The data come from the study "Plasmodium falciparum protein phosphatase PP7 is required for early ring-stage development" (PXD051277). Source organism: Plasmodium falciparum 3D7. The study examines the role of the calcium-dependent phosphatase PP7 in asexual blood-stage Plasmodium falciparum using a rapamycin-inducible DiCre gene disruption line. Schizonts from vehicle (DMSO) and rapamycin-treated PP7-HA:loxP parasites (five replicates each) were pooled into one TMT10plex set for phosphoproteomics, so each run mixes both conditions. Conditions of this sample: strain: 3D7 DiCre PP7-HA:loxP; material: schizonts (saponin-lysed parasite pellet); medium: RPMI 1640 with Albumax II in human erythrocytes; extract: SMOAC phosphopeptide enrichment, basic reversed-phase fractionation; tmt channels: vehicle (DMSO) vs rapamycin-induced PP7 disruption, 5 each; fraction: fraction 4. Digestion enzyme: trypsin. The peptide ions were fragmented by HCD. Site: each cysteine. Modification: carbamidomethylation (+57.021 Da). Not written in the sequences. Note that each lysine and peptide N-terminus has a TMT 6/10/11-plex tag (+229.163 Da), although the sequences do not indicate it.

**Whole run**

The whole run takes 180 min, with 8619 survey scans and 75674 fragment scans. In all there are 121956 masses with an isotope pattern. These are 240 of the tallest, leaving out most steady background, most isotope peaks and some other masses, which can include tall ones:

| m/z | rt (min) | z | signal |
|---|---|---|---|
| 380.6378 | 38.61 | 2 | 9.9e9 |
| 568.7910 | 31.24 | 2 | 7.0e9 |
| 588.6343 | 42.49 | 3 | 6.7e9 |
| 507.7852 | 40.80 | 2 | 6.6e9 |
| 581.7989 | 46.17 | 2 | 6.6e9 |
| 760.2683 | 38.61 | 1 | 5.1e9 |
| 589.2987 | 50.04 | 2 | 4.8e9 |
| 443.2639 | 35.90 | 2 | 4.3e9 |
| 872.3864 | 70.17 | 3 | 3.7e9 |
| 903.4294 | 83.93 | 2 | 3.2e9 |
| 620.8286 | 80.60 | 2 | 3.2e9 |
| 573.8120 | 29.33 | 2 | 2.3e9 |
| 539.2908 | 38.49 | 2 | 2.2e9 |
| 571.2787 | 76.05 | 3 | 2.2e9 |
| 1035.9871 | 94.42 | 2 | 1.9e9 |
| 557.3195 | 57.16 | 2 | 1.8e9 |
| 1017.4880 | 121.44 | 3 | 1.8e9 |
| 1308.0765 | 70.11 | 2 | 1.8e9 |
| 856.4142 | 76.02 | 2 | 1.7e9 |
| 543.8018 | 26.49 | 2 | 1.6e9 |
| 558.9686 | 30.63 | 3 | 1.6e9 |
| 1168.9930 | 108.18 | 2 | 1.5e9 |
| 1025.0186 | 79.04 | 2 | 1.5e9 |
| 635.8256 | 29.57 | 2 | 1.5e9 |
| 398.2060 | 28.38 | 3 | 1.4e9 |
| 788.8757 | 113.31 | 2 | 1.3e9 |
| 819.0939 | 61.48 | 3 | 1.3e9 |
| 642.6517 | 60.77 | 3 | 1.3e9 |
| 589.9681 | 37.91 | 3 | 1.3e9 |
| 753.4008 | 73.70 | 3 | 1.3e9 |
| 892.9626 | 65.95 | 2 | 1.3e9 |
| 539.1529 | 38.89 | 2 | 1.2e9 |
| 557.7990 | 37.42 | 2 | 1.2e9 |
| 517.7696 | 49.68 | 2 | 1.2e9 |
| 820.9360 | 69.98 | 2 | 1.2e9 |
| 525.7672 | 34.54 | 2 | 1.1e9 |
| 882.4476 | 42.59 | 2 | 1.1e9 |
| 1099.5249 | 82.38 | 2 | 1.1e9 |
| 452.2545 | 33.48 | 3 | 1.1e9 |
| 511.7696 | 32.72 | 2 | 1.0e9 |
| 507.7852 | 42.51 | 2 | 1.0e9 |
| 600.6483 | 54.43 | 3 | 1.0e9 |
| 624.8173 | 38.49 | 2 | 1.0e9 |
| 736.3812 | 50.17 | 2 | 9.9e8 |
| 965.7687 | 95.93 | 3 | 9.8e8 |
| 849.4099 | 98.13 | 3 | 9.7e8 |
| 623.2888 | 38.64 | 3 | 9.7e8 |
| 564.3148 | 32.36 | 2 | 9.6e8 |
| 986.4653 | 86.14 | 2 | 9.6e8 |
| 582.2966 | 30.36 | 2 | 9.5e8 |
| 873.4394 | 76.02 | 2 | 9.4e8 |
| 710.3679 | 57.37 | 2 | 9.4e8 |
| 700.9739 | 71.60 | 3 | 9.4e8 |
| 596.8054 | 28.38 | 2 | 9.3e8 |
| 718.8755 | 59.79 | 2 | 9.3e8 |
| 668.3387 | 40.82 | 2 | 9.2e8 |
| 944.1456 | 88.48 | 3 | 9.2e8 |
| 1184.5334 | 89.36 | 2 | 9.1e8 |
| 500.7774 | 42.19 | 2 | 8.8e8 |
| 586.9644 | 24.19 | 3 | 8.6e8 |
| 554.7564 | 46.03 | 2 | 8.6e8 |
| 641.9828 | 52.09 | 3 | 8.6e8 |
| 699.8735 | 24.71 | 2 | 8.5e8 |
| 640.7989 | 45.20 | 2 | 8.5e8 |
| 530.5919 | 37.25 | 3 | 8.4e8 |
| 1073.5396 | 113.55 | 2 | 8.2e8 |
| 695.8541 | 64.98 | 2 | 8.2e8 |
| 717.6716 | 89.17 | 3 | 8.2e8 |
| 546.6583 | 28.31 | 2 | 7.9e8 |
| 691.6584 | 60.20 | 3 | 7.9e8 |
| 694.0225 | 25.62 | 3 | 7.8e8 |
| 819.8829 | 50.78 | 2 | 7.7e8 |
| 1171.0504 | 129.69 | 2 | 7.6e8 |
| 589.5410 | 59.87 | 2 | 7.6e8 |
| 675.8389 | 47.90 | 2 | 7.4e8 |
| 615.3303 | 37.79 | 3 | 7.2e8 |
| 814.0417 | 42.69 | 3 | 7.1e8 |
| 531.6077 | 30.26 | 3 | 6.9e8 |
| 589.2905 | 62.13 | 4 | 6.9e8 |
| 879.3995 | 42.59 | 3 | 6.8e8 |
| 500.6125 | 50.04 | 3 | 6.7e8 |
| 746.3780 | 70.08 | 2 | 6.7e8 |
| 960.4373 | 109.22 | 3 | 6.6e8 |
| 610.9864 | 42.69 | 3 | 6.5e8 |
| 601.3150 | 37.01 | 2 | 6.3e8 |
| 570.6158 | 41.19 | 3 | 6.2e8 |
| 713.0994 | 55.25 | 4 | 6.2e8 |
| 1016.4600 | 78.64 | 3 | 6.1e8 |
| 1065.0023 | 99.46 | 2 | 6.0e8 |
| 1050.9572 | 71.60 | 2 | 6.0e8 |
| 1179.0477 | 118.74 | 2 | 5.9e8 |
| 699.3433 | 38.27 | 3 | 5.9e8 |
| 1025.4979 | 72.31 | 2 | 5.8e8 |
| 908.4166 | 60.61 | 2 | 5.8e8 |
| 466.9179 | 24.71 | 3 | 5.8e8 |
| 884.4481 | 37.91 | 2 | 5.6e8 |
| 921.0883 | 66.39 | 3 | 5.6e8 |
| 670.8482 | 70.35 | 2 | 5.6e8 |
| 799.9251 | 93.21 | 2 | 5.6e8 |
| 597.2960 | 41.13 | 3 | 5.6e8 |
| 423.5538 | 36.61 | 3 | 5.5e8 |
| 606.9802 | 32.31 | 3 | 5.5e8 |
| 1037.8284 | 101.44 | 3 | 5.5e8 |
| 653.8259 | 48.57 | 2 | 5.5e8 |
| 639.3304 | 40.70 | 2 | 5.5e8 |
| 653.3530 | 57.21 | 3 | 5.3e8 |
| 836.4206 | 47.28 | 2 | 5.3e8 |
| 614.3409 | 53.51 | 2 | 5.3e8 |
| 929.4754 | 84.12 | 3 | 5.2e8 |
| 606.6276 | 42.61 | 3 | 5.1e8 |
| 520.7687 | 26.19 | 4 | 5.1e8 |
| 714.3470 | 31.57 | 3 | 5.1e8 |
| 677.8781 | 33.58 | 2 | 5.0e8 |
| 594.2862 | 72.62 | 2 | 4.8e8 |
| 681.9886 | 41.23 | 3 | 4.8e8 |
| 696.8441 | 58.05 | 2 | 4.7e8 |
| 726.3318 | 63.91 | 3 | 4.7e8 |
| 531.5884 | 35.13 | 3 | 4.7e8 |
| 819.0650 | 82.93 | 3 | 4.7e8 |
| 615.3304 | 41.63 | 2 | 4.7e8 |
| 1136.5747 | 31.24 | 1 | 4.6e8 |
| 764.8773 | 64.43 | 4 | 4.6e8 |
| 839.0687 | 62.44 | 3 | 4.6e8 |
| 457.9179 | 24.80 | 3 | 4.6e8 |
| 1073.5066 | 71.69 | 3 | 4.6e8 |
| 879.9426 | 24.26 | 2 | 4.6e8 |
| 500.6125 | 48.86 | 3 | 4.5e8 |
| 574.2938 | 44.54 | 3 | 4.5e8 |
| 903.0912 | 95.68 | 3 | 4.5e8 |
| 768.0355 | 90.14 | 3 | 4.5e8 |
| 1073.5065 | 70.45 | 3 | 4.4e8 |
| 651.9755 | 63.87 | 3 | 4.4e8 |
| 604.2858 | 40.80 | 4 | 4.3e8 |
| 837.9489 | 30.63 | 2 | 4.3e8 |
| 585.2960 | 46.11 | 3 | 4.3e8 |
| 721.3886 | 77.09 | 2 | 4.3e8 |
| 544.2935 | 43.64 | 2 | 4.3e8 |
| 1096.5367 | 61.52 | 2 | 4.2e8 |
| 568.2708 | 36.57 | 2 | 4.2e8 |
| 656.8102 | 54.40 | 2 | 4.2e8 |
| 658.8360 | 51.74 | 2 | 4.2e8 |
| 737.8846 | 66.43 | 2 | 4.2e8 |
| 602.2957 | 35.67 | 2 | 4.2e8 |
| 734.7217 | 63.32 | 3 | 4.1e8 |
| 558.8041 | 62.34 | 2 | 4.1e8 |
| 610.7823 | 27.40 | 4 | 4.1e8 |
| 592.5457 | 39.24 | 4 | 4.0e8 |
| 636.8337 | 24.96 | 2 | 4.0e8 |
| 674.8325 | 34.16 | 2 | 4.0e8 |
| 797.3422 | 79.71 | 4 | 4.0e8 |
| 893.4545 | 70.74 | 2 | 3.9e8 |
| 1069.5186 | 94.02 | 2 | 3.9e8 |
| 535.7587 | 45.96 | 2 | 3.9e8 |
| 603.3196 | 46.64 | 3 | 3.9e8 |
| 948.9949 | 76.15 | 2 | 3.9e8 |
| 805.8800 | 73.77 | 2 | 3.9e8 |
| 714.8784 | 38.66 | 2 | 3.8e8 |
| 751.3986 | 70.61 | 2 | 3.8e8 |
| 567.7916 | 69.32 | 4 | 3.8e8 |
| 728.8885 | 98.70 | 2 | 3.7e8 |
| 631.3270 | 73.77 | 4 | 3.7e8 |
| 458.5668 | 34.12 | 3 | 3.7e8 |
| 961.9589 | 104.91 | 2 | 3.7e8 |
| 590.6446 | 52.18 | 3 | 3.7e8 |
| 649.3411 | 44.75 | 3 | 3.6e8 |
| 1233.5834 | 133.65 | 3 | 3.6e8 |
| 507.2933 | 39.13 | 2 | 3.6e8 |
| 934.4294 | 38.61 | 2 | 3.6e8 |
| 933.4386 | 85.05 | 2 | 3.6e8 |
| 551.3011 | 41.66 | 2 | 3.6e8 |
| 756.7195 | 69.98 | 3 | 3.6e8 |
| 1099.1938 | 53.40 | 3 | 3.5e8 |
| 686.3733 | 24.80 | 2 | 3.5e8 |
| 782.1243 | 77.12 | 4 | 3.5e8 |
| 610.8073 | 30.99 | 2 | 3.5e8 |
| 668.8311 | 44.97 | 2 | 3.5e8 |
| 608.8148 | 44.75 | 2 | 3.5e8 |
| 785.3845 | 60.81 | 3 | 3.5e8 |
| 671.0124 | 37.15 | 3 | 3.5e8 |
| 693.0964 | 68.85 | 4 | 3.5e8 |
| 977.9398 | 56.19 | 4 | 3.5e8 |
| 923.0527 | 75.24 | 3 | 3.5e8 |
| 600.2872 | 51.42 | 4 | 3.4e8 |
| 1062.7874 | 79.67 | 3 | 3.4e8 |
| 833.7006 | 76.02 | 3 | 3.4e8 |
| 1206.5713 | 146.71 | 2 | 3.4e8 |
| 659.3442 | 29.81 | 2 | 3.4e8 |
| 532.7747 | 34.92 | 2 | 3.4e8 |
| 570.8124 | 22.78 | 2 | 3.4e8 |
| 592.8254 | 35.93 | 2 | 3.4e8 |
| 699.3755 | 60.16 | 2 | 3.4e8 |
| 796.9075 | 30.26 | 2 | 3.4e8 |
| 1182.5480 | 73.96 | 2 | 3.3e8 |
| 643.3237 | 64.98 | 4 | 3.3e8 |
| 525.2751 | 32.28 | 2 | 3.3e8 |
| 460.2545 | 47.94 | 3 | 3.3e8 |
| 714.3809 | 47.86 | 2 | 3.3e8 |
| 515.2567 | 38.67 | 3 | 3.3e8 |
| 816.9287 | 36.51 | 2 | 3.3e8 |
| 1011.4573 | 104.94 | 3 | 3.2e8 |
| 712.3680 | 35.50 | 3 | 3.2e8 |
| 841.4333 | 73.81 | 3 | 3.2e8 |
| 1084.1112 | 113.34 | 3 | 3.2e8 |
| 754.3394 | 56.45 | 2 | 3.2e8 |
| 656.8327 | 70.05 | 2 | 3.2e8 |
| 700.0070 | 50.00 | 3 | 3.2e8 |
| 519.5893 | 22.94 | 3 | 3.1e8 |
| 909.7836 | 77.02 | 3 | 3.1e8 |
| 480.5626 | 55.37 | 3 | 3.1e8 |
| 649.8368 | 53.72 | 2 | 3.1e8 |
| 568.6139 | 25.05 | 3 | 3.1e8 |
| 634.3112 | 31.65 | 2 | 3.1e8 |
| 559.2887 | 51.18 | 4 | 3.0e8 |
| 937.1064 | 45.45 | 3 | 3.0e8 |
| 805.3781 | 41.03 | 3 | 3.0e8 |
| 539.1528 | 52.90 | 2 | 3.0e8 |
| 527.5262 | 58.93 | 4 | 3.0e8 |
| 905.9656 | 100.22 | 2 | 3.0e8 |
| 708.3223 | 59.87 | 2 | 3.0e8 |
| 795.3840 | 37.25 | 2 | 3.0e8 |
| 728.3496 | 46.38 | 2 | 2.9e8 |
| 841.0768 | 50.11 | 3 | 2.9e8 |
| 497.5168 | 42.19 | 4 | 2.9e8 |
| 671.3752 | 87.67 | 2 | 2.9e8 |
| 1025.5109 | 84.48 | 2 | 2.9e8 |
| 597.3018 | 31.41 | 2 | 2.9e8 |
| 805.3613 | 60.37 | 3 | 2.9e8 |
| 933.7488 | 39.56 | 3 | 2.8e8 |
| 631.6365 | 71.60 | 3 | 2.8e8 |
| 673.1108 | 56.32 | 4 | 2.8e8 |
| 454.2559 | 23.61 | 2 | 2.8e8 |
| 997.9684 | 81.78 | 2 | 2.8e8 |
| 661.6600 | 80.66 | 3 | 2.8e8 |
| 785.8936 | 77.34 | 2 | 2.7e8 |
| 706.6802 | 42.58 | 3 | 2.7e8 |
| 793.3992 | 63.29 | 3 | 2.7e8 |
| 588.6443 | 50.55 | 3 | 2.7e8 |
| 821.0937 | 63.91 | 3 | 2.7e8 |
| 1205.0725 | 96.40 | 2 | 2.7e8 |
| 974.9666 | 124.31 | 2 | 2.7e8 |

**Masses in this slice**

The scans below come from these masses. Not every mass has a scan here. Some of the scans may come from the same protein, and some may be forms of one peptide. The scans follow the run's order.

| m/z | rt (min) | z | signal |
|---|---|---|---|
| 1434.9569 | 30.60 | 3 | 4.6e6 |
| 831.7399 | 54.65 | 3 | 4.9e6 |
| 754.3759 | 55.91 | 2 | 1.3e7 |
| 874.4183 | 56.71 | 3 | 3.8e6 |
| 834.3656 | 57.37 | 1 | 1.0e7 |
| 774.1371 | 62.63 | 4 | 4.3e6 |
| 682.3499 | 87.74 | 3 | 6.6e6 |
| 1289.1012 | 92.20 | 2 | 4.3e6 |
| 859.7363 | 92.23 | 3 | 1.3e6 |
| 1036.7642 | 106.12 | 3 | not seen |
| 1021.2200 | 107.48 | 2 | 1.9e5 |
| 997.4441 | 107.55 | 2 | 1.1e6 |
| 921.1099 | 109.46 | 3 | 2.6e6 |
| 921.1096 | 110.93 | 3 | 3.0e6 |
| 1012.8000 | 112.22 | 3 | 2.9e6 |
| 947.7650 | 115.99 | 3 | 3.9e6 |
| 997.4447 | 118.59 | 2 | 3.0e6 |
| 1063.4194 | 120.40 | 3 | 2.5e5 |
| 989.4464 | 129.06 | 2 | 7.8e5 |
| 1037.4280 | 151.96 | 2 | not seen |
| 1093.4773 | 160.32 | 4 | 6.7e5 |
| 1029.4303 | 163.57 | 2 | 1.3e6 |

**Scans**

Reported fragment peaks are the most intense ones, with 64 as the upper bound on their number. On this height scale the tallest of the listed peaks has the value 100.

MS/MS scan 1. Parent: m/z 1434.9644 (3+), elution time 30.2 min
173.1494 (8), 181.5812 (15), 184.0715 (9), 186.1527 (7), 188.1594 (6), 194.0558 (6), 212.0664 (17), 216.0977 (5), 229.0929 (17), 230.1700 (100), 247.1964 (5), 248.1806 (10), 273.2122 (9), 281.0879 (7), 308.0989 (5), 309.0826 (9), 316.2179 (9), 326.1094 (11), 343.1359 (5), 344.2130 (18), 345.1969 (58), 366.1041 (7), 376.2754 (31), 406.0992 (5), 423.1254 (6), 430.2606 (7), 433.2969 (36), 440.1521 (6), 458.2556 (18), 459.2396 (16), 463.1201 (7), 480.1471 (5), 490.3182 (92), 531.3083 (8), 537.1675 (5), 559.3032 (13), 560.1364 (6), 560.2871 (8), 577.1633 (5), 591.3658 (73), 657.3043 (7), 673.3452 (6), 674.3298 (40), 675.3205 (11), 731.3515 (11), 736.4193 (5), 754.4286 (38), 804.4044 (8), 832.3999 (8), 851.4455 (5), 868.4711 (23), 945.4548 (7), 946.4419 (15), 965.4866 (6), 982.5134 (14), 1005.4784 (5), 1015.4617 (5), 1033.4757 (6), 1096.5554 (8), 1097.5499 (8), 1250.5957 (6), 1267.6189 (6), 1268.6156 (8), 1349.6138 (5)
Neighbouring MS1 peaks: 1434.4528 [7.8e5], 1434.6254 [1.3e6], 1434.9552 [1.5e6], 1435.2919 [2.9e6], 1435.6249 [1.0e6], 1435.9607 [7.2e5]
First choice: none found

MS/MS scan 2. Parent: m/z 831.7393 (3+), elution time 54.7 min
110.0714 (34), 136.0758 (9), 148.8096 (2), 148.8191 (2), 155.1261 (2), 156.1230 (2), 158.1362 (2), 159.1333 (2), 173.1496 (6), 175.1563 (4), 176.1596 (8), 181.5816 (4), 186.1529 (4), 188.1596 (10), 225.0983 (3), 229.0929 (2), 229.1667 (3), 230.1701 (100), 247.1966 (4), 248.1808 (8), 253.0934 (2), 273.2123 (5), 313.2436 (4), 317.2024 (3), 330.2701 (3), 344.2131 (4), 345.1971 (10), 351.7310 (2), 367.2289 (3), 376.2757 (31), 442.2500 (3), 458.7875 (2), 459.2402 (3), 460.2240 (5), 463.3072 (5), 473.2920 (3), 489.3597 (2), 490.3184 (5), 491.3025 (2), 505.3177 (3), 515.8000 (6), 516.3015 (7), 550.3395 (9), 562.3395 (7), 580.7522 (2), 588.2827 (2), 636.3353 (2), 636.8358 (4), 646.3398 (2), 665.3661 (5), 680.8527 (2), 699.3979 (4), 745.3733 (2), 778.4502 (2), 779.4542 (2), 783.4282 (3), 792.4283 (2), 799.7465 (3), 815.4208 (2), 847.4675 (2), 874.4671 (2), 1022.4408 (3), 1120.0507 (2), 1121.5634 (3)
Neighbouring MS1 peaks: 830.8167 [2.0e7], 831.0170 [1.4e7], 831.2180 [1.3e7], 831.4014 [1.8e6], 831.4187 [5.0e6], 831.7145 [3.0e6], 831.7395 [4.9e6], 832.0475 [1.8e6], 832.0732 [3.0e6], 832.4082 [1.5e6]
First choice: DKVNDGS[Phospho]DSEELDSSK isolated at M+1 (fairly confident) / DKVNDGSDS[Phospho]EELDSSK isolated at M+1 (doubtful)
Ions assigned (first sequence):
230.17: whole tag
317.20: a1
345.20: b1
351.73: b2++
376.28: y1
463.31: y2
515.80: b5++
516.30: b5++ 13C
550.34: y3
636.34: b8-H3PO4++
636.84: b8-H3PO4++ 13C
665.37: y4
778.45: y5
779.45: y5 13C

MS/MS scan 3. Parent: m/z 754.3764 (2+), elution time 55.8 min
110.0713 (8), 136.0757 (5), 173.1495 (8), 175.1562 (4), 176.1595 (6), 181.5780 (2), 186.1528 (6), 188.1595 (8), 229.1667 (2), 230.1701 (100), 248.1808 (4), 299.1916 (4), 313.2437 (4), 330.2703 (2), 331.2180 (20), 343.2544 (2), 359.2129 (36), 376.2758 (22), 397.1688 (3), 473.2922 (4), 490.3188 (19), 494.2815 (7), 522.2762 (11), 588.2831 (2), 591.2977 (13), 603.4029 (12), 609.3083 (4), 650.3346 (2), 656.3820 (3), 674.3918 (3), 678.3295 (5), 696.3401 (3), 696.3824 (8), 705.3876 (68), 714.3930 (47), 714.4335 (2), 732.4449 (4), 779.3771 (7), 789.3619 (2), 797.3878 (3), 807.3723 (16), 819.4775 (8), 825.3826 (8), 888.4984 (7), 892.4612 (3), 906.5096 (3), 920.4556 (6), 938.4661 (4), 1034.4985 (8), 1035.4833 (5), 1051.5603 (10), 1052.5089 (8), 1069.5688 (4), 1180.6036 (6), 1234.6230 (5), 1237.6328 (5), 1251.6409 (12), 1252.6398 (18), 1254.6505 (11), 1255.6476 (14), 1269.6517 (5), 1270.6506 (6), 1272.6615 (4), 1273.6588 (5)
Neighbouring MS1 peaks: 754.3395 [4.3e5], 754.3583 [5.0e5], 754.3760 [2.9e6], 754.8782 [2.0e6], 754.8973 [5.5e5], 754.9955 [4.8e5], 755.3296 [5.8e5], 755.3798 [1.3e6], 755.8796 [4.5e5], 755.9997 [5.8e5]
First choice: EYS[Phospho]SEINK (tentative) / EYSS[Phospho]EINK (tentative)
Ions assigned (first sequence):
136.08: immonium Y
230.17: whole tag
331.22: a1
359.21: b1
376.28: y1
473.29: y2-NH3
490.32: y2
494.28: a2
522.28: b2
591.30: b3-H3PO4
603.40: y3
678.33: b4-H3PO4
705.39: precursor-H3PO4++
714.43: y4-H2O
732.44: y4
807.37: b5-H3PO4
819.48: y5
888.50: y6-H3PO4
920.46: b6-H3PO4
1034.50: b7-H3PO4
1051.56: y7-H3PO4

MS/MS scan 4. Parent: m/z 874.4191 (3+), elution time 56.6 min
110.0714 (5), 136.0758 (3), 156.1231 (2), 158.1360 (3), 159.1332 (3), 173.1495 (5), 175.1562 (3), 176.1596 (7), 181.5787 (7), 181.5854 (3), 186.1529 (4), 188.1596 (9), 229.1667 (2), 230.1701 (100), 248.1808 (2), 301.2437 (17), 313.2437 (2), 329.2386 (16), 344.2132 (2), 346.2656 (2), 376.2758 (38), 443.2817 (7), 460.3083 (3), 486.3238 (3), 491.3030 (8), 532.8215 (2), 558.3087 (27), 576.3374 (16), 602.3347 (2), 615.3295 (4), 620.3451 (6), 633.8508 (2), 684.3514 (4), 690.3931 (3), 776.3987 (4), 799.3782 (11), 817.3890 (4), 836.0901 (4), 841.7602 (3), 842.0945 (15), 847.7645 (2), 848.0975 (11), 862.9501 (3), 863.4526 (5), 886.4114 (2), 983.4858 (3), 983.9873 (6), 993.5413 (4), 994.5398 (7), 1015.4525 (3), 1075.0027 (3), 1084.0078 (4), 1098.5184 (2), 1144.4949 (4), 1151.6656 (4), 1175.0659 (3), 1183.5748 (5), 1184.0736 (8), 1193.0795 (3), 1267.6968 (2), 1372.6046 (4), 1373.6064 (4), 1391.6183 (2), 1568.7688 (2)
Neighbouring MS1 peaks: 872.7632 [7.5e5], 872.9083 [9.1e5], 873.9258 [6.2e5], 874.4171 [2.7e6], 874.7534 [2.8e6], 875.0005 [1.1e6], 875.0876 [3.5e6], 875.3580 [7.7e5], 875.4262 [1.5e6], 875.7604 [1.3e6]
First choice: VNDGS[Phospho]DSEELDSSKEDK (tentative) / VNDGSDS[Phospho]EELDSSKEDK (tentative)
Ions assigned (first sequence):
230.17: whole tag
301.24: a1
329.24: b1
376.28: y1
443.28: b2
491.30: y2
532.82: y5++
558.31: b3
576.34: y6++
602.33: y3-H2O
615.33: b4
620.35: y3
633.85: y7++
684.35: b5-H3PO4
690.39: y8++
799.38: b6-H3PO4
841.76: precursor-H3PO4+++
862.95: y11++
863.45: y11++ 13C
886.41: b7-H3PO4
983.49: y14-H3PO4++
983.99: y14-H3PO4++ 13C
1015.45: b8-H3PO4
1144.49: b9-H3PO4
1151.67: y6
1372.60: b11-H3PO4
1373.61: b11-H3PO4 13C

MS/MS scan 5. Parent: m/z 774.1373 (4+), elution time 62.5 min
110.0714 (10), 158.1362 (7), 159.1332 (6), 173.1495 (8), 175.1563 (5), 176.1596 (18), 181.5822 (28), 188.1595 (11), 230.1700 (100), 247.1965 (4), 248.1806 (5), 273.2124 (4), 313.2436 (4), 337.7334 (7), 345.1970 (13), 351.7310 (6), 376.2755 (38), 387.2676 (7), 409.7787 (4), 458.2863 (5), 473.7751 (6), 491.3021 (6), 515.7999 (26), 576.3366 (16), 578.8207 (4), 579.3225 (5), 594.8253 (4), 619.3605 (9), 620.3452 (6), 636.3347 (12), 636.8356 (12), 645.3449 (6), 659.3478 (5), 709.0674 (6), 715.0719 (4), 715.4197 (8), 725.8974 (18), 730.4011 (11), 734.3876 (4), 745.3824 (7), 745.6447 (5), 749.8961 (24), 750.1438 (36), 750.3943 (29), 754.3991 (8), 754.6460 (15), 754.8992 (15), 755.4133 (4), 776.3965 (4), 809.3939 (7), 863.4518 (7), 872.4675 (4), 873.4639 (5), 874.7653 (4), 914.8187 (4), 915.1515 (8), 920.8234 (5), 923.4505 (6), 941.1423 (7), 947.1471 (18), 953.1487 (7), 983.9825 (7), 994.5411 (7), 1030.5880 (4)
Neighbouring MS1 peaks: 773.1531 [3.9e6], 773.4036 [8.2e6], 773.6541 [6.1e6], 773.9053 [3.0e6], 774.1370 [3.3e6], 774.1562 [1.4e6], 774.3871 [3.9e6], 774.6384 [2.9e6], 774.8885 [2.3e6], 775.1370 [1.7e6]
First choice: DKVNDGS[Phospho]DSEELDSSKEDK (fairly confident) / DKVNDGSDS[Phospho]EELDSSKEDK (doubtful)
Ions assigned (first sequence):
230.17: whole tag
345.20: b1
351.73: b2++
376.28: y1
458.29: b4++
491.30: y2
515.80: b5++
576.34: y6++
578.82: b7-H3PO4++
579.32: b7-H3PO4++ 13C
620.35: y3
636.33: b8-H3PO4++
636.84: b8-H3PO4++ 13C
1030.59: b5

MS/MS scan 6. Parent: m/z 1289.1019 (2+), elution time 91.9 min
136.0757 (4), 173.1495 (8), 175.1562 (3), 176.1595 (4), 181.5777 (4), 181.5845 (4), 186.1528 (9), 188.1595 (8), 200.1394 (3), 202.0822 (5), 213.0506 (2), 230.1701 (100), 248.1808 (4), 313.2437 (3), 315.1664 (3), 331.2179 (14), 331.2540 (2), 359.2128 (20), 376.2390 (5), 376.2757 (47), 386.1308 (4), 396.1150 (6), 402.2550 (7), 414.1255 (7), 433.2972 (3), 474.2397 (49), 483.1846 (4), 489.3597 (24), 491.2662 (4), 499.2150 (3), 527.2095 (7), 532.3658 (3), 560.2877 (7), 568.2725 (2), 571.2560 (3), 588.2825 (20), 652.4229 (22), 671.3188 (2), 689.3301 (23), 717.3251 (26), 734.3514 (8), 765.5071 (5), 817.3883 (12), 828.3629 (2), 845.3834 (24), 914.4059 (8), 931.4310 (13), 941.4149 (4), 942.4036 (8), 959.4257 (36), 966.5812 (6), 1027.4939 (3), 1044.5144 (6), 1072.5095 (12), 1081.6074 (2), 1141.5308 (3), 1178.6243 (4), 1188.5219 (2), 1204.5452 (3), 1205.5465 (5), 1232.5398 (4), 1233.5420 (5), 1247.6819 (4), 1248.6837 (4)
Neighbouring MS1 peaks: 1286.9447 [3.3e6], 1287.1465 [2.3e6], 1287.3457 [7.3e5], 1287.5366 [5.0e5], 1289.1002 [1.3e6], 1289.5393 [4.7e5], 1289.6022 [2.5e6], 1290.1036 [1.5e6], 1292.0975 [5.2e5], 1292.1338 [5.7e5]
First choice: EDNEQNICPS[Phospho]DSNIYLK (confident)
Ions assigned:
136.08: immonium Y
202.08: int SN
230.17: whole tag
315.17: int SNI
331.22: a1
359.21: b1
376.28: y1
474.24: b2
489.36: y2
560.29: a3
571.26: b3-NH3
588.28: b3
652.42: y3
689.33: a4
717.33: b4
765.51: y4
817.39: a5
828.36: b5-NH3
845.38: b5
931.43: a6
941.41: b6-H2O
942.40: b6-NH3
959.43: b6
966.58: y6
1044.51: a7
1072.51: b7
1081.61: y7
1204.55: a8
1205.55: a8 13C
1232.54: b8
1233.54: b8 13C
1247.68: y9-H3PO4
1248.68: y9-H3PO4 13C

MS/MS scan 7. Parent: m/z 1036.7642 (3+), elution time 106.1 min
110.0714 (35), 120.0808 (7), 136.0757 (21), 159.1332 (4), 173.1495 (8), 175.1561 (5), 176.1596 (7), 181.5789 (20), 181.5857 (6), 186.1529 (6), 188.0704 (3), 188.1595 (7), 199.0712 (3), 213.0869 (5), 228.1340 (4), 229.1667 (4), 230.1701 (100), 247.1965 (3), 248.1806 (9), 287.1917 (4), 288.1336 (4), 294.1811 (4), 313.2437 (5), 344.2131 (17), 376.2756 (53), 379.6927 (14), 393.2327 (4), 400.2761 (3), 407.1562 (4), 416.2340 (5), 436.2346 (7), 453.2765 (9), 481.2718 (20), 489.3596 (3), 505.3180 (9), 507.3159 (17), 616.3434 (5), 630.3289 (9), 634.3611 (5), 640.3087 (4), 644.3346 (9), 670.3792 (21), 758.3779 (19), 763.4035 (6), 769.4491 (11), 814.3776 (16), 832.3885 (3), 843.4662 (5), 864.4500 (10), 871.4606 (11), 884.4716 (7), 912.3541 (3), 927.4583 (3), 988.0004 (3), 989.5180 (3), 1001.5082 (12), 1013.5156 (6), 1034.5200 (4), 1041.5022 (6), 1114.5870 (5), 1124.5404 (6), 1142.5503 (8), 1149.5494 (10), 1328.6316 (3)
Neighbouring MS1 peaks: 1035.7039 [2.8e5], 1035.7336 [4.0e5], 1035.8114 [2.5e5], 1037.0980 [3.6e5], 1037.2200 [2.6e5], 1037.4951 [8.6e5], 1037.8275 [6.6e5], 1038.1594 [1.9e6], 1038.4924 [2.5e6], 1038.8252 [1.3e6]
First choice: NHYNLYDS[Phospho]NSM[Oxidation]TS[Phospho]YEDVYMK (doubtful) / NHYNLYDS[Phospho]NS[Phospho]M[Oxidation]TSYEDVYMK (doubtful) / NHYNLYDS[Phospho]NSM[Oxidation]T[Phospho]SYEDVYMK (doubtful) / NHYNLYDSNS[Phospho]M[Oxidation]TS[Phospho]YEDVYMK (doubtful)
Ions assigned (first sequence):
110.07: immonium H
136.08: immonium Y
228.13: int NL
230.17: whole tag
344.21: b1
376.28: y1
379.69: b4++
436.23: b5++
453.28: a2
481.27: b2
507.32: y2
616.34: a3
644.33: b3
670.38: y3
758.38: b4
769.45: y4
843.47: a5
871.46: b5
884.47: y5
1013.52: y6
1034.52: b6
1149.55: b7

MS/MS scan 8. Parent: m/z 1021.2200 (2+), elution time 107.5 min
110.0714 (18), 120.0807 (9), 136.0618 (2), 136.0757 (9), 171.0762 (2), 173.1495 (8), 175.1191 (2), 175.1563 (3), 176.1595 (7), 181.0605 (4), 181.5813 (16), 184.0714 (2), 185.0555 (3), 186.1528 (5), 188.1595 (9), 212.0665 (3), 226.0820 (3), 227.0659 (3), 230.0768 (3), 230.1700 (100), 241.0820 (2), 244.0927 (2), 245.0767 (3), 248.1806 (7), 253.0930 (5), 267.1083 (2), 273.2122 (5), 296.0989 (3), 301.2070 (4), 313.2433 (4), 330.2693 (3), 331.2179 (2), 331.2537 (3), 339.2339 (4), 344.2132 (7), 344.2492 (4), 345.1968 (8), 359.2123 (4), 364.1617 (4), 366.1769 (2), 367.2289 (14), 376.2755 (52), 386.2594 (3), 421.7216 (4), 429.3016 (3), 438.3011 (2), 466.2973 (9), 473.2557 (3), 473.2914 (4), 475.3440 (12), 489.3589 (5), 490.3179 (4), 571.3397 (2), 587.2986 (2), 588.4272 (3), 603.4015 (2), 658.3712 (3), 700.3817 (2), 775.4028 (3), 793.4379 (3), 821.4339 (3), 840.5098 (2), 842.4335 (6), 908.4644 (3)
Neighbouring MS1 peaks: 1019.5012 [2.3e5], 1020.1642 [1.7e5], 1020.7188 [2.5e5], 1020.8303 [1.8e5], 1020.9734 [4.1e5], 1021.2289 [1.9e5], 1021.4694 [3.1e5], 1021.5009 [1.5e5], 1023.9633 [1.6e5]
First choice: unidentified

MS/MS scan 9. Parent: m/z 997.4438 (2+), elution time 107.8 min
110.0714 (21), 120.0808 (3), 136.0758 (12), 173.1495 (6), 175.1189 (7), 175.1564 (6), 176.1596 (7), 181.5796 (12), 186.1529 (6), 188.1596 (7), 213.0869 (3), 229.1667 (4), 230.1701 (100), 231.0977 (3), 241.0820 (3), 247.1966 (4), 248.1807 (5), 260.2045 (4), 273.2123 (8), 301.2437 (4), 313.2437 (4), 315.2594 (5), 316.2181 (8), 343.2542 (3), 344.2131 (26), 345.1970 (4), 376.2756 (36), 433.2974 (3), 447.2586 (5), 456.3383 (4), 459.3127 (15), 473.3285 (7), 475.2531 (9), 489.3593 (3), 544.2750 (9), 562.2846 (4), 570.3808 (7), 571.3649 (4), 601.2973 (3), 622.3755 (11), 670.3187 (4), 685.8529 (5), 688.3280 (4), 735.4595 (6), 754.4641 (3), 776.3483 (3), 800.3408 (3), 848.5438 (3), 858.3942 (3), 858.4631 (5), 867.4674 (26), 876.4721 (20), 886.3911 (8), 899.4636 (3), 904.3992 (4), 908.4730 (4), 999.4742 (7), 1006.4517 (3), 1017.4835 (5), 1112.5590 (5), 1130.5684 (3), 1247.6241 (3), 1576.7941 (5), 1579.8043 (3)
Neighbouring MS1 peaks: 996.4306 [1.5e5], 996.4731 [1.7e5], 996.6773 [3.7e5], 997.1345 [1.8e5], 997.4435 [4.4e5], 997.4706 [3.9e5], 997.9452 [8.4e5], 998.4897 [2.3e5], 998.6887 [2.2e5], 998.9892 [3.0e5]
First choice: NMSGS[Phospho]SELLY[Phospho]M[Oxidation]K (leaning) / NMSGSS[Phospho]ELLY[Phospho]M[Oxidation]K (doubtful) / NMS[Phospho]GSSELLY[Phospho]M[Oxidation]K (doubtful)
Ions assigned (first sequence):
136.08: immonium Y
230.17: whole tag
316.22: a1
344.21: b1
376.28: y1
447.26: a2
459.31: y2-CH4SO
475.25: b2
544.28: b3-H2O
562.28: b3
601.30: b4-H2O
688.33: b5-H3PO4
904.40: b7-H3PO4
1017.48: b8-H3PO4
1130.57: b9-H3PO4

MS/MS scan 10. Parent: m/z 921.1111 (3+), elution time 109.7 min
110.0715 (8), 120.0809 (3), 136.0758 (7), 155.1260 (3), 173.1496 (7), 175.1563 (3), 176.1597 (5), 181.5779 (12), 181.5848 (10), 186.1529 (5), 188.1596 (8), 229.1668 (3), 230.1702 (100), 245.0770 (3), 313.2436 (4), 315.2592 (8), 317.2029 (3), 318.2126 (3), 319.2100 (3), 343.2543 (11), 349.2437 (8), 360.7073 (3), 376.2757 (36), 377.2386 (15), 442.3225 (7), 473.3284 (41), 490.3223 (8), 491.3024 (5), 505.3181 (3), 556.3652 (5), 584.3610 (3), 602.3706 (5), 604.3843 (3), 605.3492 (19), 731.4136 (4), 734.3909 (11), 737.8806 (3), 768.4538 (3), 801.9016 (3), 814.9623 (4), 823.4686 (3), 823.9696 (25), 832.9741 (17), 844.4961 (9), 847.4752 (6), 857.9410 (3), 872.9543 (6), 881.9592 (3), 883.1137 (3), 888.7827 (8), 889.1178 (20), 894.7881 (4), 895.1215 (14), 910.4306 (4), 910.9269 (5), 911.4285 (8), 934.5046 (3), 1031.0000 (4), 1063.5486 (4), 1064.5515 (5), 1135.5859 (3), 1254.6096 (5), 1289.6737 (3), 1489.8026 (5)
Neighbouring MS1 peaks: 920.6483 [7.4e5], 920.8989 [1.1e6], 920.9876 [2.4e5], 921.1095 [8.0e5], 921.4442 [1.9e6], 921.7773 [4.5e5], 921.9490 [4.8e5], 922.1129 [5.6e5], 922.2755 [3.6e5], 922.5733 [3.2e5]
First choice: FLDEISEANRS[Phospho]ACDLEEPK (confident)
Ions assigned:
120.08: immonium F
230.17: whole tag
349.24: a1
376.28: y1
377.24: b1
473.33: y2
490.32: b2
584.36: y3-H2O
602.37: y3
605.35: b3
731.41: y4
734.39: b4
844.50: y5
847.48: b5
910.43: b14-H3PO4++
910.93: b14-H3PO4++ 13C
911.43: b14-H3PO4++ 13C2
934.50: b6
1063.55: b7
1064.55: b7 13C

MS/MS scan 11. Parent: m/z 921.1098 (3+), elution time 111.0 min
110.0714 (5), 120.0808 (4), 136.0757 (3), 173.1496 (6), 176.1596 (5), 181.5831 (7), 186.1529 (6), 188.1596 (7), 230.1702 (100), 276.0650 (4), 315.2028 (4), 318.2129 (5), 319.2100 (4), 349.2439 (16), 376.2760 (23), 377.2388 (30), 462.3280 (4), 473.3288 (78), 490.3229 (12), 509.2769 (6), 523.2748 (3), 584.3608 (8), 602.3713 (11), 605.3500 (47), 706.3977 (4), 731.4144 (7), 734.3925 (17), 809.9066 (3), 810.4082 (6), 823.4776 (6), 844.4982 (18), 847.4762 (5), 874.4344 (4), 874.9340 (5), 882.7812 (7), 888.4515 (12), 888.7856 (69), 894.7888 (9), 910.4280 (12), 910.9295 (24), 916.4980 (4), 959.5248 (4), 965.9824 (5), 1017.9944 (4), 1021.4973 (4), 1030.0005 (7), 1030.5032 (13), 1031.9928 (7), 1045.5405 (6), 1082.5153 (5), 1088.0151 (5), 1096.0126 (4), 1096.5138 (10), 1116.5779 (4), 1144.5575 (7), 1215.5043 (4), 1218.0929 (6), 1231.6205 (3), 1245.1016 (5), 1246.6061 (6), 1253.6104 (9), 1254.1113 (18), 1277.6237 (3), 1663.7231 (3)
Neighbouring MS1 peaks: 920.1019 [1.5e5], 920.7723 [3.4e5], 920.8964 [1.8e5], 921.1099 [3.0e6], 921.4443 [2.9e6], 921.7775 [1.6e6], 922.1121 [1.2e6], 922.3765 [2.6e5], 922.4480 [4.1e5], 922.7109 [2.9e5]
Same precursor as scan 10. A modification may sit on another residue here, which would move the fragments between the two sites. Recurring here: scan 10's b3, b4, b5, y1, y2, y3, y4 and y5.
First choice: FLDEIS[Phospho]EANRSACDLEEPK (confident)
Ions assigned:
120.08: immonium F
230.17: whole tag
276.07: int CD
349.24: a1
376.28: y1
377.24: b1
462.33: a2
473.33: y2
490.32: b2
584.36: y3-H2O
602.37: y3
605.35: b3
706.40: a4
731.41: y4
734.39: b4
809.91: y12++
810.41: y12++ 13C
844.50: y5
847.48: b5
874.43: y13++
874.93: y13++ 13C
888.45: precursor-H3PO4+++
910.43: b14-H3PO4++
910.93: b14-H3PO4++ 13C
916.50: b6-H3PO4
959.52: y6
1030.00: y16-H3PO4++
1030.50: y16-H3PO4++ 13C
1045.54: b7-H3PO4
1096.01: b17-H3PO4++
1116.58: b8-H3PO4
1277.62: y9

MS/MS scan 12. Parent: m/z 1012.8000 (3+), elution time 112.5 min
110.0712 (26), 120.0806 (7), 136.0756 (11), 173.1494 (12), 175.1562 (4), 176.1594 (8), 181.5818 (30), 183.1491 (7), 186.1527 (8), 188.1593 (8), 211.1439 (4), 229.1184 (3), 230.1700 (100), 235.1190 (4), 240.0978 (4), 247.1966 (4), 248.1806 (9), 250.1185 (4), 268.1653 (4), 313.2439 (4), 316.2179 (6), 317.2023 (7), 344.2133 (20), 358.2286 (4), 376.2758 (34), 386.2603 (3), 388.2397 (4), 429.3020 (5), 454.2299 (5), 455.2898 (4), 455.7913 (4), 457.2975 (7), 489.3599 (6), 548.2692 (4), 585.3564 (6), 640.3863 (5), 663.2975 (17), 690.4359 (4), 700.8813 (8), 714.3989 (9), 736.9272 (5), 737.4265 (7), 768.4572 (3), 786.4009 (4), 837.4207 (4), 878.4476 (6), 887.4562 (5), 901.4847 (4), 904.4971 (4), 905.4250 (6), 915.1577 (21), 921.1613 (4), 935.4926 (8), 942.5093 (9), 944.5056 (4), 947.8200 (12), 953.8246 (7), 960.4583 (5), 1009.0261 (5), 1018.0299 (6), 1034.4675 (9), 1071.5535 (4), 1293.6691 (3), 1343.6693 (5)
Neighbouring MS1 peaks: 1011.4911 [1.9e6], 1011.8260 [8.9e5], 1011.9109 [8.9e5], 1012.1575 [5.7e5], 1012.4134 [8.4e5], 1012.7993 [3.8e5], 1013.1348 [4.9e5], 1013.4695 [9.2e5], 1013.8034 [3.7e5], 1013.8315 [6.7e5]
First choice: SACDLEEPKS[Phospho]DFFDS[Phospho]SNIK (fairly confident) / SACDLEEPKSDFFDS[Phospho]S[Phospho]NIK (doubtful)
Ions assigned (first sequence):
120.08: immonium F
230.17: whole tag
317.20: b1
376.28: y1
388.24: b2
489.36: y2
548.27: b3
663.30: b4
690.44: y4
905.43: b6
1034.47: b7

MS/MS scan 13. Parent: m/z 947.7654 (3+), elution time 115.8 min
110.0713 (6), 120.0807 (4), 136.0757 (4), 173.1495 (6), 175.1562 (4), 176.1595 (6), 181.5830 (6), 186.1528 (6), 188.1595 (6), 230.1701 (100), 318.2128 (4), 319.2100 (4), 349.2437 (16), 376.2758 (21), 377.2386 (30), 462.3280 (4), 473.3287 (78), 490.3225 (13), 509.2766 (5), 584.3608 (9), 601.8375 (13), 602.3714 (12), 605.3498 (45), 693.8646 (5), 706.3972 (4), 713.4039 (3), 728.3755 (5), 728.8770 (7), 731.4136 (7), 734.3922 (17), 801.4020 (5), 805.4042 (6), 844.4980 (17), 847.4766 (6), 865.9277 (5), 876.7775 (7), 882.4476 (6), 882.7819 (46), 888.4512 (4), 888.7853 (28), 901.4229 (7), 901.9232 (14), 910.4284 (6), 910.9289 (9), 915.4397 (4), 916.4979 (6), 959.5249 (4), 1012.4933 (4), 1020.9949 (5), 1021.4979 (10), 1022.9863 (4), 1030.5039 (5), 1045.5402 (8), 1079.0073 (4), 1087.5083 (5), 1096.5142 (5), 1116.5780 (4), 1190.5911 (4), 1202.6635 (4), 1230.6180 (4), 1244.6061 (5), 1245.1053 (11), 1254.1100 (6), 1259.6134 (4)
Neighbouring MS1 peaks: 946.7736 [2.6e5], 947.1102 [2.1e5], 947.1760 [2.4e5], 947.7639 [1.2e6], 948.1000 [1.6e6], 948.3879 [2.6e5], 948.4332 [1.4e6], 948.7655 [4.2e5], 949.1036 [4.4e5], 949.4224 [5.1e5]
Compared with scan 10, this peptide measures about 79.96 Da heavier. Shared peaks include scan 10's b3, b4, b5, y1, y2, y3, y4 and y5.
First choice: FLDEIS[Phospho]EANRS[Phospho]ACDLEEPK (confident)
Ions assigned:
120.08: immonium F
230.17: whole tag
349.24: a1
376.28: y1
377.24: b1
462.33: a2
473.33: y2
490.32: b2
584.36: y3-H2O
602.37: y3
605.35: b3
693.86: b10-H3PO4++
706.40: a4
713.40: y4-H2O
731.41: y4
734.39: b4
844.50: y5
847.48: b5
916.50: b6-H3PO4
959.52: y6
1045.54: b7-H3PO4
1116.58: b8-H3PO4
1190.59: y8
1230.62: b9-H3PO4
1259.61: y9-H3PO4

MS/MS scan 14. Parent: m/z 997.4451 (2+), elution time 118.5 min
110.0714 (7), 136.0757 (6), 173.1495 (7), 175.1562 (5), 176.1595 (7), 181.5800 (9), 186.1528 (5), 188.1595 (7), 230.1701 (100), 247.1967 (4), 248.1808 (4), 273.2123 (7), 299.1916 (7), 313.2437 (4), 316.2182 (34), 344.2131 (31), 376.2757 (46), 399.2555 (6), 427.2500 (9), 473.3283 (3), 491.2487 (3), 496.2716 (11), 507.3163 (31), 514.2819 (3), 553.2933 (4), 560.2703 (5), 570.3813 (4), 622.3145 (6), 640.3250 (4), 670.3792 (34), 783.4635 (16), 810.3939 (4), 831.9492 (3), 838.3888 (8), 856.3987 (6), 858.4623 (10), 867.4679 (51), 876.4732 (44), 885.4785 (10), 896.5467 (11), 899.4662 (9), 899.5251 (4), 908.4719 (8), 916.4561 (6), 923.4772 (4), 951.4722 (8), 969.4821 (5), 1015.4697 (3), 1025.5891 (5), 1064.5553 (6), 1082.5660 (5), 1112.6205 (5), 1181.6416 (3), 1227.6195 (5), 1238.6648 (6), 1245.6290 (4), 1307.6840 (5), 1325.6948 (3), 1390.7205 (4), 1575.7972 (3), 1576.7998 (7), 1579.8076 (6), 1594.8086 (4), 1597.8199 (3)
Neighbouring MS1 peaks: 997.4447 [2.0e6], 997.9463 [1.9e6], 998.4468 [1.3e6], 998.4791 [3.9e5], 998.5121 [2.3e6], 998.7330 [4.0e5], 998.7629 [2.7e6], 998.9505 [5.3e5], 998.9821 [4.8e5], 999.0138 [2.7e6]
First choice: NM[Oxidation]S[Phospho]GS[Phospho]SELLYMK (fairly confident) / NM[Oxidation]S[Phospho]GSS[Phospho]ELLYMK (doubtful)
Ions assigned (first sequence):
136.08: immonium Y
230.17: whole tag
316.22: a1
344.21: b1
376.28: y1
427.25: b2-CH4SO
491.25: b2
507.32: y2
560.27: b3-H3PO4
670.38: y3
783.46: y4
896.55: y5
1025.59: y6
1112.62: y7
1181.64: y8-H3PO4
1238.66: y9-H3PO4

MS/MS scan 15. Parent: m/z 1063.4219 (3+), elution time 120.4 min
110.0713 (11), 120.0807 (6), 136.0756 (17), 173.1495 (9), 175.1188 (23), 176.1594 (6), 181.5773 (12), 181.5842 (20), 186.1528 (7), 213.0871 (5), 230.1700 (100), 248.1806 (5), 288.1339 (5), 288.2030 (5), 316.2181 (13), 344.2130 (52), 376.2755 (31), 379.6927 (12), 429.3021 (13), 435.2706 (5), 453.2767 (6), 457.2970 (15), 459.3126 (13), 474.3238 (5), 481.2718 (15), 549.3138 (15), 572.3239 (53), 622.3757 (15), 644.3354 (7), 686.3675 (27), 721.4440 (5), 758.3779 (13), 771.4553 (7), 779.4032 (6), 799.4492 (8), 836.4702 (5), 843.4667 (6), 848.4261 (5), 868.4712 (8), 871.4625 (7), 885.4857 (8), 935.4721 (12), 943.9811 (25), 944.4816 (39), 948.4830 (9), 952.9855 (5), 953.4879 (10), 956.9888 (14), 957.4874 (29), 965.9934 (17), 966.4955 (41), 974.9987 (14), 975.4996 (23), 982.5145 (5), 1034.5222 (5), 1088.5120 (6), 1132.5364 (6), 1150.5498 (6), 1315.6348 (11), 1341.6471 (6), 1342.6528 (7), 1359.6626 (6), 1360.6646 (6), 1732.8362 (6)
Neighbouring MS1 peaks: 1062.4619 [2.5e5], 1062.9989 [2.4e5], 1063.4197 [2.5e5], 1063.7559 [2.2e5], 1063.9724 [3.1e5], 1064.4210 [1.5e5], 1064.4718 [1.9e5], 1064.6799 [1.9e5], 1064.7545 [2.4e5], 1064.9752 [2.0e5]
First choice: NHYNLYDS[Phospho]NS[Phospho]MTSY[Phospho]EDVYM[Oxidation]K (doubtful) / NHYNLYDS[Phospho]NS[Phospho]MTS[Phospho]YEDVYM[Oxidation]K (doubtful) / NHYNLYDS[Phospho]NS[Phospho]MT[Phospho]SYEDVYM[Oxidation]K (doubtful) / NHYNLYDS[Phospho]NSMT[Phospho]S[Phospho]YEDVYM[Oxidation]K (doubtful)
Ions assigned (first sequence):
110.07: immonium H
136.08: immonium Y
230.17: whole tag
316.22: a1
344.21: b1
376.28: y1
379.69: b4++
453.28: a2
459.31: y2-CH4SO
481.27: b2
622.38: y3-CH4SO
644.34: b3
686.37: y3
721.44: y4-CH4SO
758.38: b4
836.47: y5-CH4SO
843.47: a5
871.46: b5
1034.52: b6

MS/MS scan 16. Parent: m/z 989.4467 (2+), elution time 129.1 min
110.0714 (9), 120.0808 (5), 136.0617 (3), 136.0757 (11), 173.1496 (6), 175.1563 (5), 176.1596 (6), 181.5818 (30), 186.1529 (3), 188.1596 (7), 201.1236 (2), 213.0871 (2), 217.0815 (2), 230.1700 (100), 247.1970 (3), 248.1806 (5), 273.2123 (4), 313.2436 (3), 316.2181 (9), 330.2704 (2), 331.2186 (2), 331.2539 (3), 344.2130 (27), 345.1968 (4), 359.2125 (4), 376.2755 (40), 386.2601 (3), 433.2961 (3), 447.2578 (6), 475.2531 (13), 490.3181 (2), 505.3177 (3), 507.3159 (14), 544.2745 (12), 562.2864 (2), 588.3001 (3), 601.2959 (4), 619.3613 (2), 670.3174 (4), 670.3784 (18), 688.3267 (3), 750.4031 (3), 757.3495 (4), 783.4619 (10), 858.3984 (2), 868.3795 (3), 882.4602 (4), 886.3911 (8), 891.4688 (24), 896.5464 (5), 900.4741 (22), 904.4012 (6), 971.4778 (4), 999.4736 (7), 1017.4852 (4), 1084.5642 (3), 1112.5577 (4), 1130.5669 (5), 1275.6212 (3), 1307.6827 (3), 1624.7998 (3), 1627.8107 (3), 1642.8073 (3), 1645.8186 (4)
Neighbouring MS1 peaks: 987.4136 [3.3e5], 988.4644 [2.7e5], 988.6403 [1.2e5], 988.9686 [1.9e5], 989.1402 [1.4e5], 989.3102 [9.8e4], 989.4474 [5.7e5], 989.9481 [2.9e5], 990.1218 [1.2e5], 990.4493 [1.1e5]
Relative to scan 14, this peptide measures about 16.00 Da lighter. The peaks in common include scan 14's b1, y1, y2, y3, y4 and y5. Moved by the same mass: scan 14's b2 to 475.25.
First choice: NMSGS[Phospho]S[Phospho]ELLYMK (leaning) / NMS[Phospho]GSS[Phospho]ELLYMK (doubtful)
Ions assigned (first sequence):
136.08: immonium Y
230.17: whole tag
316.22: a1
344.21: b1
376.28: y1
447.26: a2
475.25: b2
507.32: y2
544.27: b3-H2O
562.29: b3
601.30: b4-H2O
670.38: y3
688.33: b5-H3PO4
783.46: y4
896.55: y5

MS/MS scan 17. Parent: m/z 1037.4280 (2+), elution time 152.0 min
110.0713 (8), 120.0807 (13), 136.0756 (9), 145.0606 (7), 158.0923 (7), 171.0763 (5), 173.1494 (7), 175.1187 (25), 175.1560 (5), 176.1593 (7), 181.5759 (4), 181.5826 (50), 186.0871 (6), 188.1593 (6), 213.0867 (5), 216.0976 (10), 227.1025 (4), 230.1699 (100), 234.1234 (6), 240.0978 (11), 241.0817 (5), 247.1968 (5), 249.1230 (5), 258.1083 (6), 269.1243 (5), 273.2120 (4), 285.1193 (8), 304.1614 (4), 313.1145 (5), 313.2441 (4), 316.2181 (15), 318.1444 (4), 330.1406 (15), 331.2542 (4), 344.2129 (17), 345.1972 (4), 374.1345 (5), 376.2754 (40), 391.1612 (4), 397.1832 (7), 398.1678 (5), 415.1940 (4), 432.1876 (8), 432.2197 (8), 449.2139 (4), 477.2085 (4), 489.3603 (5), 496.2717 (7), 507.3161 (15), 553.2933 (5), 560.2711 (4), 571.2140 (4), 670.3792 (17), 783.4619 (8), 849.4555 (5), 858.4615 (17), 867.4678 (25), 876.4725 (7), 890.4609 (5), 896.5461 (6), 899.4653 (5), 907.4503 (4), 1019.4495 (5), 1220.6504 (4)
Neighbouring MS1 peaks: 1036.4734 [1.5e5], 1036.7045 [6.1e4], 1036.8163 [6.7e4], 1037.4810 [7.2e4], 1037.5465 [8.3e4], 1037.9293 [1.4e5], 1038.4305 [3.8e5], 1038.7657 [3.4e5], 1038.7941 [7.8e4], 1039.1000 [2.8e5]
Against scan 14, this peptide measures about 79.97 Da heavier. Recurring here: that scan's b1, y1, y2, y3, y4 and y5.
First choice: NM[Oxidation]S[Phospho]GS[Phospho]S[Phospho]ELLYMK (confident)
Ions assigned:
136.08: immonium Y
230.17: whole tag
316.22: a1
344.21: b1
376.28: y1
507.32: y2
560.27: b3-H3PO4
670.38: y3
783.46: y4
896.55: y5

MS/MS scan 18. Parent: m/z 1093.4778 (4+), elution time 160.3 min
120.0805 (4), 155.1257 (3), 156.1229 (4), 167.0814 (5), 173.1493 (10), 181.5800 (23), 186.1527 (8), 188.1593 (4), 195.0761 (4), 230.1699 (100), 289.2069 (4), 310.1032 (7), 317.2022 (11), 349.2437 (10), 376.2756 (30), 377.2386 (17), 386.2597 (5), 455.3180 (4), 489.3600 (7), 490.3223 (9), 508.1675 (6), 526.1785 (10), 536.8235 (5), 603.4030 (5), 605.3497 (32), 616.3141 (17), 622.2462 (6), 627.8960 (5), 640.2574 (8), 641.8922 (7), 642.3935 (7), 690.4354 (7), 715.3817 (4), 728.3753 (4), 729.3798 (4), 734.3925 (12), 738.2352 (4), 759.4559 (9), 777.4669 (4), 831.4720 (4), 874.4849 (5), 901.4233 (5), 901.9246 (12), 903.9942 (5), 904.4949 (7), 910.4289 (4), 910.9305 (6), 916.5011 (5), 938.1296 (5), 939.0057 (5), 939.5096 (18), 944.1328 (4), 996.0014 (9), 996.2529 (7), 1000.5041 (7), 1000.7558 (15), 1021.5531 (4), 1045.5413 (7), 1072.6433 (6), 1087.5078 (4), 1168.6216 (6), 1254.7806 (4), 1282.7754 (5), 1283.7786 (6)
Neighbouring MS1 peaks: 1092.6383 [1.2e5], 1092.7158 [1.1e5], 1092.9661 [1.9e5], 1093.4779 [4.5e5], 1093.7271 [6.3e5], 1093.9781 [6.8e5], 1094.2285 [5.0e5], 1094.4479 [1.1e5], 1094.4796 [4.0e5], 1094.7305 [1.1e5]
Against scan 12, this peptide measures about 1334.50 Da heavier. Shared peaks include scan 12's y1, y2 and y4.
First choice: FLDEIS[Phospho]EANRS[Phospho]ACDLEEPKS[Phospho]DFFDS[Phospho]SNIK (fairly confident) / FLDEIS[Phospho]EANRS[Phospho]ACDLEEPKS[Phospho]DFFDSS[Phospho]NIK (doubtful)
Ions assigned (first sequence):
120.08: immonium F
230.17: whole tag
349.24: a1
376.28: y1
377.24: b1
489.36: y2
490.32: b2
603.40: y3
605.35: b3
690.44: y4
734.39: b4
759.46: y5-H3PO4
874.48: y6-H3PO4
916.50: b6-H3PO4
1021.55: y7-H3PO4
1045.54: b7-H3PO4
1168.62: y8-H3PO4

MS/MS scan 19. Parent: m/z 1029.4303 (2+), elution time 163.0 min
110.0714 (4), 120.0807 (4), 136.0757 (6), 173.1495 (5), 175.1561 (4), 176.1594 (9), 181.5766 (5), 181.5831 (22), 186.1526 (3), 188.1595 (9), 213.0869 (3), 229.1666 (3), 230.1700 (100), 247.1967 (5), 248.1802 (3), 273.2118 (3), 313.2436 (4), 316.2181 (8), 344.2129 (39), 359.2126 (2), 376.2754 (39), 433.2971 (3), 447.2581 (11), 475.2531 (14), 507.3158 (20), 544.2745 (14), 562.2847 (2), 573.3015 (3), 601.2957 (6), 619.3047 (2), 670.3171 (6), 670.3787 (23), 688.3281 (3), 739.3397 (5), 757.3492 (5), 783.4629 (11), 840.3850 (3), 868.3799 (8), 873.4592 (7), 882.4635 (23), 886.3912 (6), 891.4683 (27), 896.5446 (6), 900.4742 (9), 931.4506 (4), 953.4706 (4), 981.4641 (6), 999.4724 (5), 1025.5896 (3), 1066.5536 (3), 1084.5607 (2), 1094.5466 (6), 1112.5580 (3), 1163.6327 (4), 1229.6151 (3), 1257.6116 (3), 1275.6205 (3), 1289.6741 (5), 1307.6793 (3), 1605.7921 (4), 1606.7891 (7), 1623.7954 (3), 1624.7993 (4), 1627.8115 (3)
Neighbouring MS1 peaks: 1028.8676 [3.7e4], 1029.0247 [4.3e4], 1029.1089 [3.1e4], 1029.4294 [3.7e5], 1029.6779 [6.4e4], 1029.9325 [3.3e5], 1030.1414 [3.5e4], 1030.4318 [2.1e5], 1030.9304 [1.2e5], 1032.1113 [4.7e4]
First choice: NMS[Phospho]GS[Phospho]S[Phospho]ELLYMK (tentative)
Ions assigned:
136.08: immonium Y
230.17: whole tag
316.22: a1
344.21: b1
376.28: y1
447.26: a2
475.25: b2
507.32: y2
544.27: b3-H3PO4
601.30: b4-H3PO4
670.38: y3
783.46: y4
896.54: y5
1025.59: y6

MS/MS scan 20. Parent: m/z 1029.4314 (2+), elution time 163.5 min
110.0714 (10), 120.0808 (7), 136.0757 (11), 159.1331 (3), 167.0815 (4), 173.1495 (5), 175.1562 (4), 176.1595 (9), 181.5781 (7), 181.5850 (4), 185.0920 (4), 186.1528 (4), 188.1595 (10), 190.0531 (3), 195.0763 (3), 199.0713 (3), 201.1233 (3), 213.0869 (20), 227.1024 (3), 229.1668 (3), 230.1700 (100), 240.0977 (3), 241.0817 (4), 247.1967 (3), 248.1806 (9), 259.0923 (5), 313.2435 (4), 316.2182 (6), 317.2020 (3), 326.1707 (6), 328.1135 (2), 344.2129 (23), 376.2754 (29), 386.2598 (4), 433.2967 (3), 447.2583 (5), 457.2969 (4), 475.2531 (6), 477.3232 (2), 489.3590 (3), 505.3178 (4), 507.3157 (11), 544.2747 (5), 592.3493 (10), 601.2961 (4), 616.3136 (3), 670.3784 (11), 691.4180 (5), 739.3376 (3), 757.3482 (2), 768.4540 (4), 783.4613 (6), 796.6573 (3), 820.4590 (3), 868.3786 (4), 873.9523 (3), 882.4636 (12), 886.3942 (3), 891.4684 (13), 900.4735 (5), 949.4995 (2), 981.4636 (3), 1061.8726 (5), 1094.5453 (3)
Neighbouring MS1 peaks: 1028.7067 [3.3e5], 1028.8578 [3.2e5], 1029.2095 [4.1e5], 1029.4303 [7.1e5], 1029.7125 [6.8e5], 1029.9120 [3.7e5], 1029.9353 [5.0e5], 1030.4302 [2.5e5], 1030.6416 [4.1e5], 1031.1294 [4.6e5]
Compared with scan 17, the neutral mass is about 15.99 Da lighter. Shared peaks include scan 17's b1, y1, y2, y3 and y4.
First choice: NMS[Phospho]GS[Phospho]S[Phospho]ELLYMK (confident)
Ions assigned:
136.08: immonium Y
230.17: whole tag
316.22: a1
344.21: b1
376.28: y1
447.26: a2
475.25: b2
507.32: y2
544.27: b3-H3PO4
601.30: b4-H3PO4
670.38: y3
783.46: y4

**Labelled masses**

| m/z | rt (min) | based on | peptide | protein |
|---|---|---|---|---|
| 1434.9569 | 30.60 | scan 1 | not assigned | - |
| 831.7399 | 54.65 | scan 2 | DKVNDGS[Phospho]DSEELDSSK isolated at M+1 (site uncertain) | Early transcribed membrane protein 10.3 (Q8IJM9) |
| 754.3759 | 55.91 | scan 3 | EYS[Phospho]SEINK (site uncertain) | BSD-domain protein, putative (Q8I303) |
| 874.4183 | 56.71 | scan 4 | VNDGS[Phospho]DSEELDSSKEDK (site uncertain) | Early transcribed membrane protein 10.3 (Q8IJM9) |
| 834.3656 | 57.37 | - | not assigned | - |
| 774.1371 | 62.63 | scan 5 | DKVNDGS[Phospho]DSEELDSSKEDK (site uncertain) | Early transcribed membrane protein 10.3 (Q8IJM9) |
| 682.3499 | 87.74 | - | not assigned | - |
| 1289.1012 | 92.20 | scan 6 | EDNEQNICPS[Phospho]DSNIYLK | BSD-domain protein, putative (Q8I303) |
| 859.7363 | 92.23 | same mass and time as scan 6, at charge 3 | EDNEQNICPS[Phospho]DSNIYLK | BSD-domain protein, putative (Q8I303) |
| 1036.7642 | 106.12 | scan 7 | NHYNLYDS[Phospho]NSM[Oxidation]TS[Phospho]YEDVYMK (only a guess) | BSD-domain protein, putative (Q8I303), if the peptide is right |
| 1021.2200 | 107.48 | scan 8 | not assigned | - |
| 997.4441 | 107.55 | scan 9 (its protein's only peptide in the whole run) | NMSGS[Phospho]SELLY[Phospho]M[Oxidation]K (site uncertain) | Uncharacterized protein (Q8IJJ2) (rests on one peptide) |
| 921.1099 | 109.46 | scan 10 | FLDEISEANRS[Phospho]ACDLEEPK | BSD-domain protein, putative (Q8I303) |
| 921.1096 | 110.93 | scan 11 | FLDEIS[Phospho]EANRSACDLEEPK | BSD-domain protein, putative (Q8I303) |
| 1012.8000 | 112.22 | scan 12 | SACDLEEPKS[Phospho]DFFDS[Phospho]SNIK (site uncertain) | BSD-domain protein, putative (Q8I303) |
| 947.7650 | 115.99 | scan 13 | FLDEIS[Phospho]EANRS[Phospho]ACDLEEPK | BSD-domain protein, putative (Q8I303) |
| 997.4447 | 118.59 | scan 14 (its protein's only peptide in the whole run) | NM[Oxidation]S[Phospho]GS[Phospho]SELLYMK (site uncertain) | Uncharacterized protein (Q8IJJ2) (rests on one peptide) |
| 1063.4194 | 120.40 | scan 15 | NHYNLYDS[Phospho]NS[Phospho]MTSY[Phospho]EDVYM[Oxidation]K (only a guess) | BSD-domain protein, putative (Q8I303), if the peptide is right |
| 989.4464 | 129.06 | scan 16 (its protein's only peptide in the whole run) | NMSGS[Phospho]S[Phospho]ELLYMK (site uncertain) | Uncharacterized protein (Q8IJJ2) (rests on one peptide) |
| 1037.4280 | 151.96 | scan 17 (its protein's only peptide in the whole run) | NM[Oxidation]S[Phospho]GS[Phospho]S[Phospho]ELLYMK | Uncharacterized protein (Q8IJJ2) (rests on one peptide) |
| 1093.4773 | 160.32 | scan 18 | FLDEIS[Phospho]EANRS[Phospho]ACDLEEPKS[Phospho]DFFDS[Phospho]SNIK (site uncertain) | BSD-domain protein, putative (Q8I303) |
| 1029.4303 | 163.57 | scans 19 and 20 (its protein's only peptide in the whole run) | NMS[Phospho]GS[Phospho]S[Phospho]ELLYMK | Uncharacterized protein (Q8IJJ2) (rests on one peptide) |

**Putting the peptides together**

- Scans 2, 4 and 5: 3 peptides of Early transcribed membrane protein 10.3 (PF3D7_1016900, Q8IJM9). These scans cover residues 86-104 of its 108 residues.
- Scans 3, 6, 10, 11, 12, 13 and 18: 5 peptides of BSD-domain protein, putative (PF3D7_0914900, Q8I303). These scans cover residues 345-352, 513-529 and 551-579 of its 709 residues. Scans 7 and 15 may belong here too.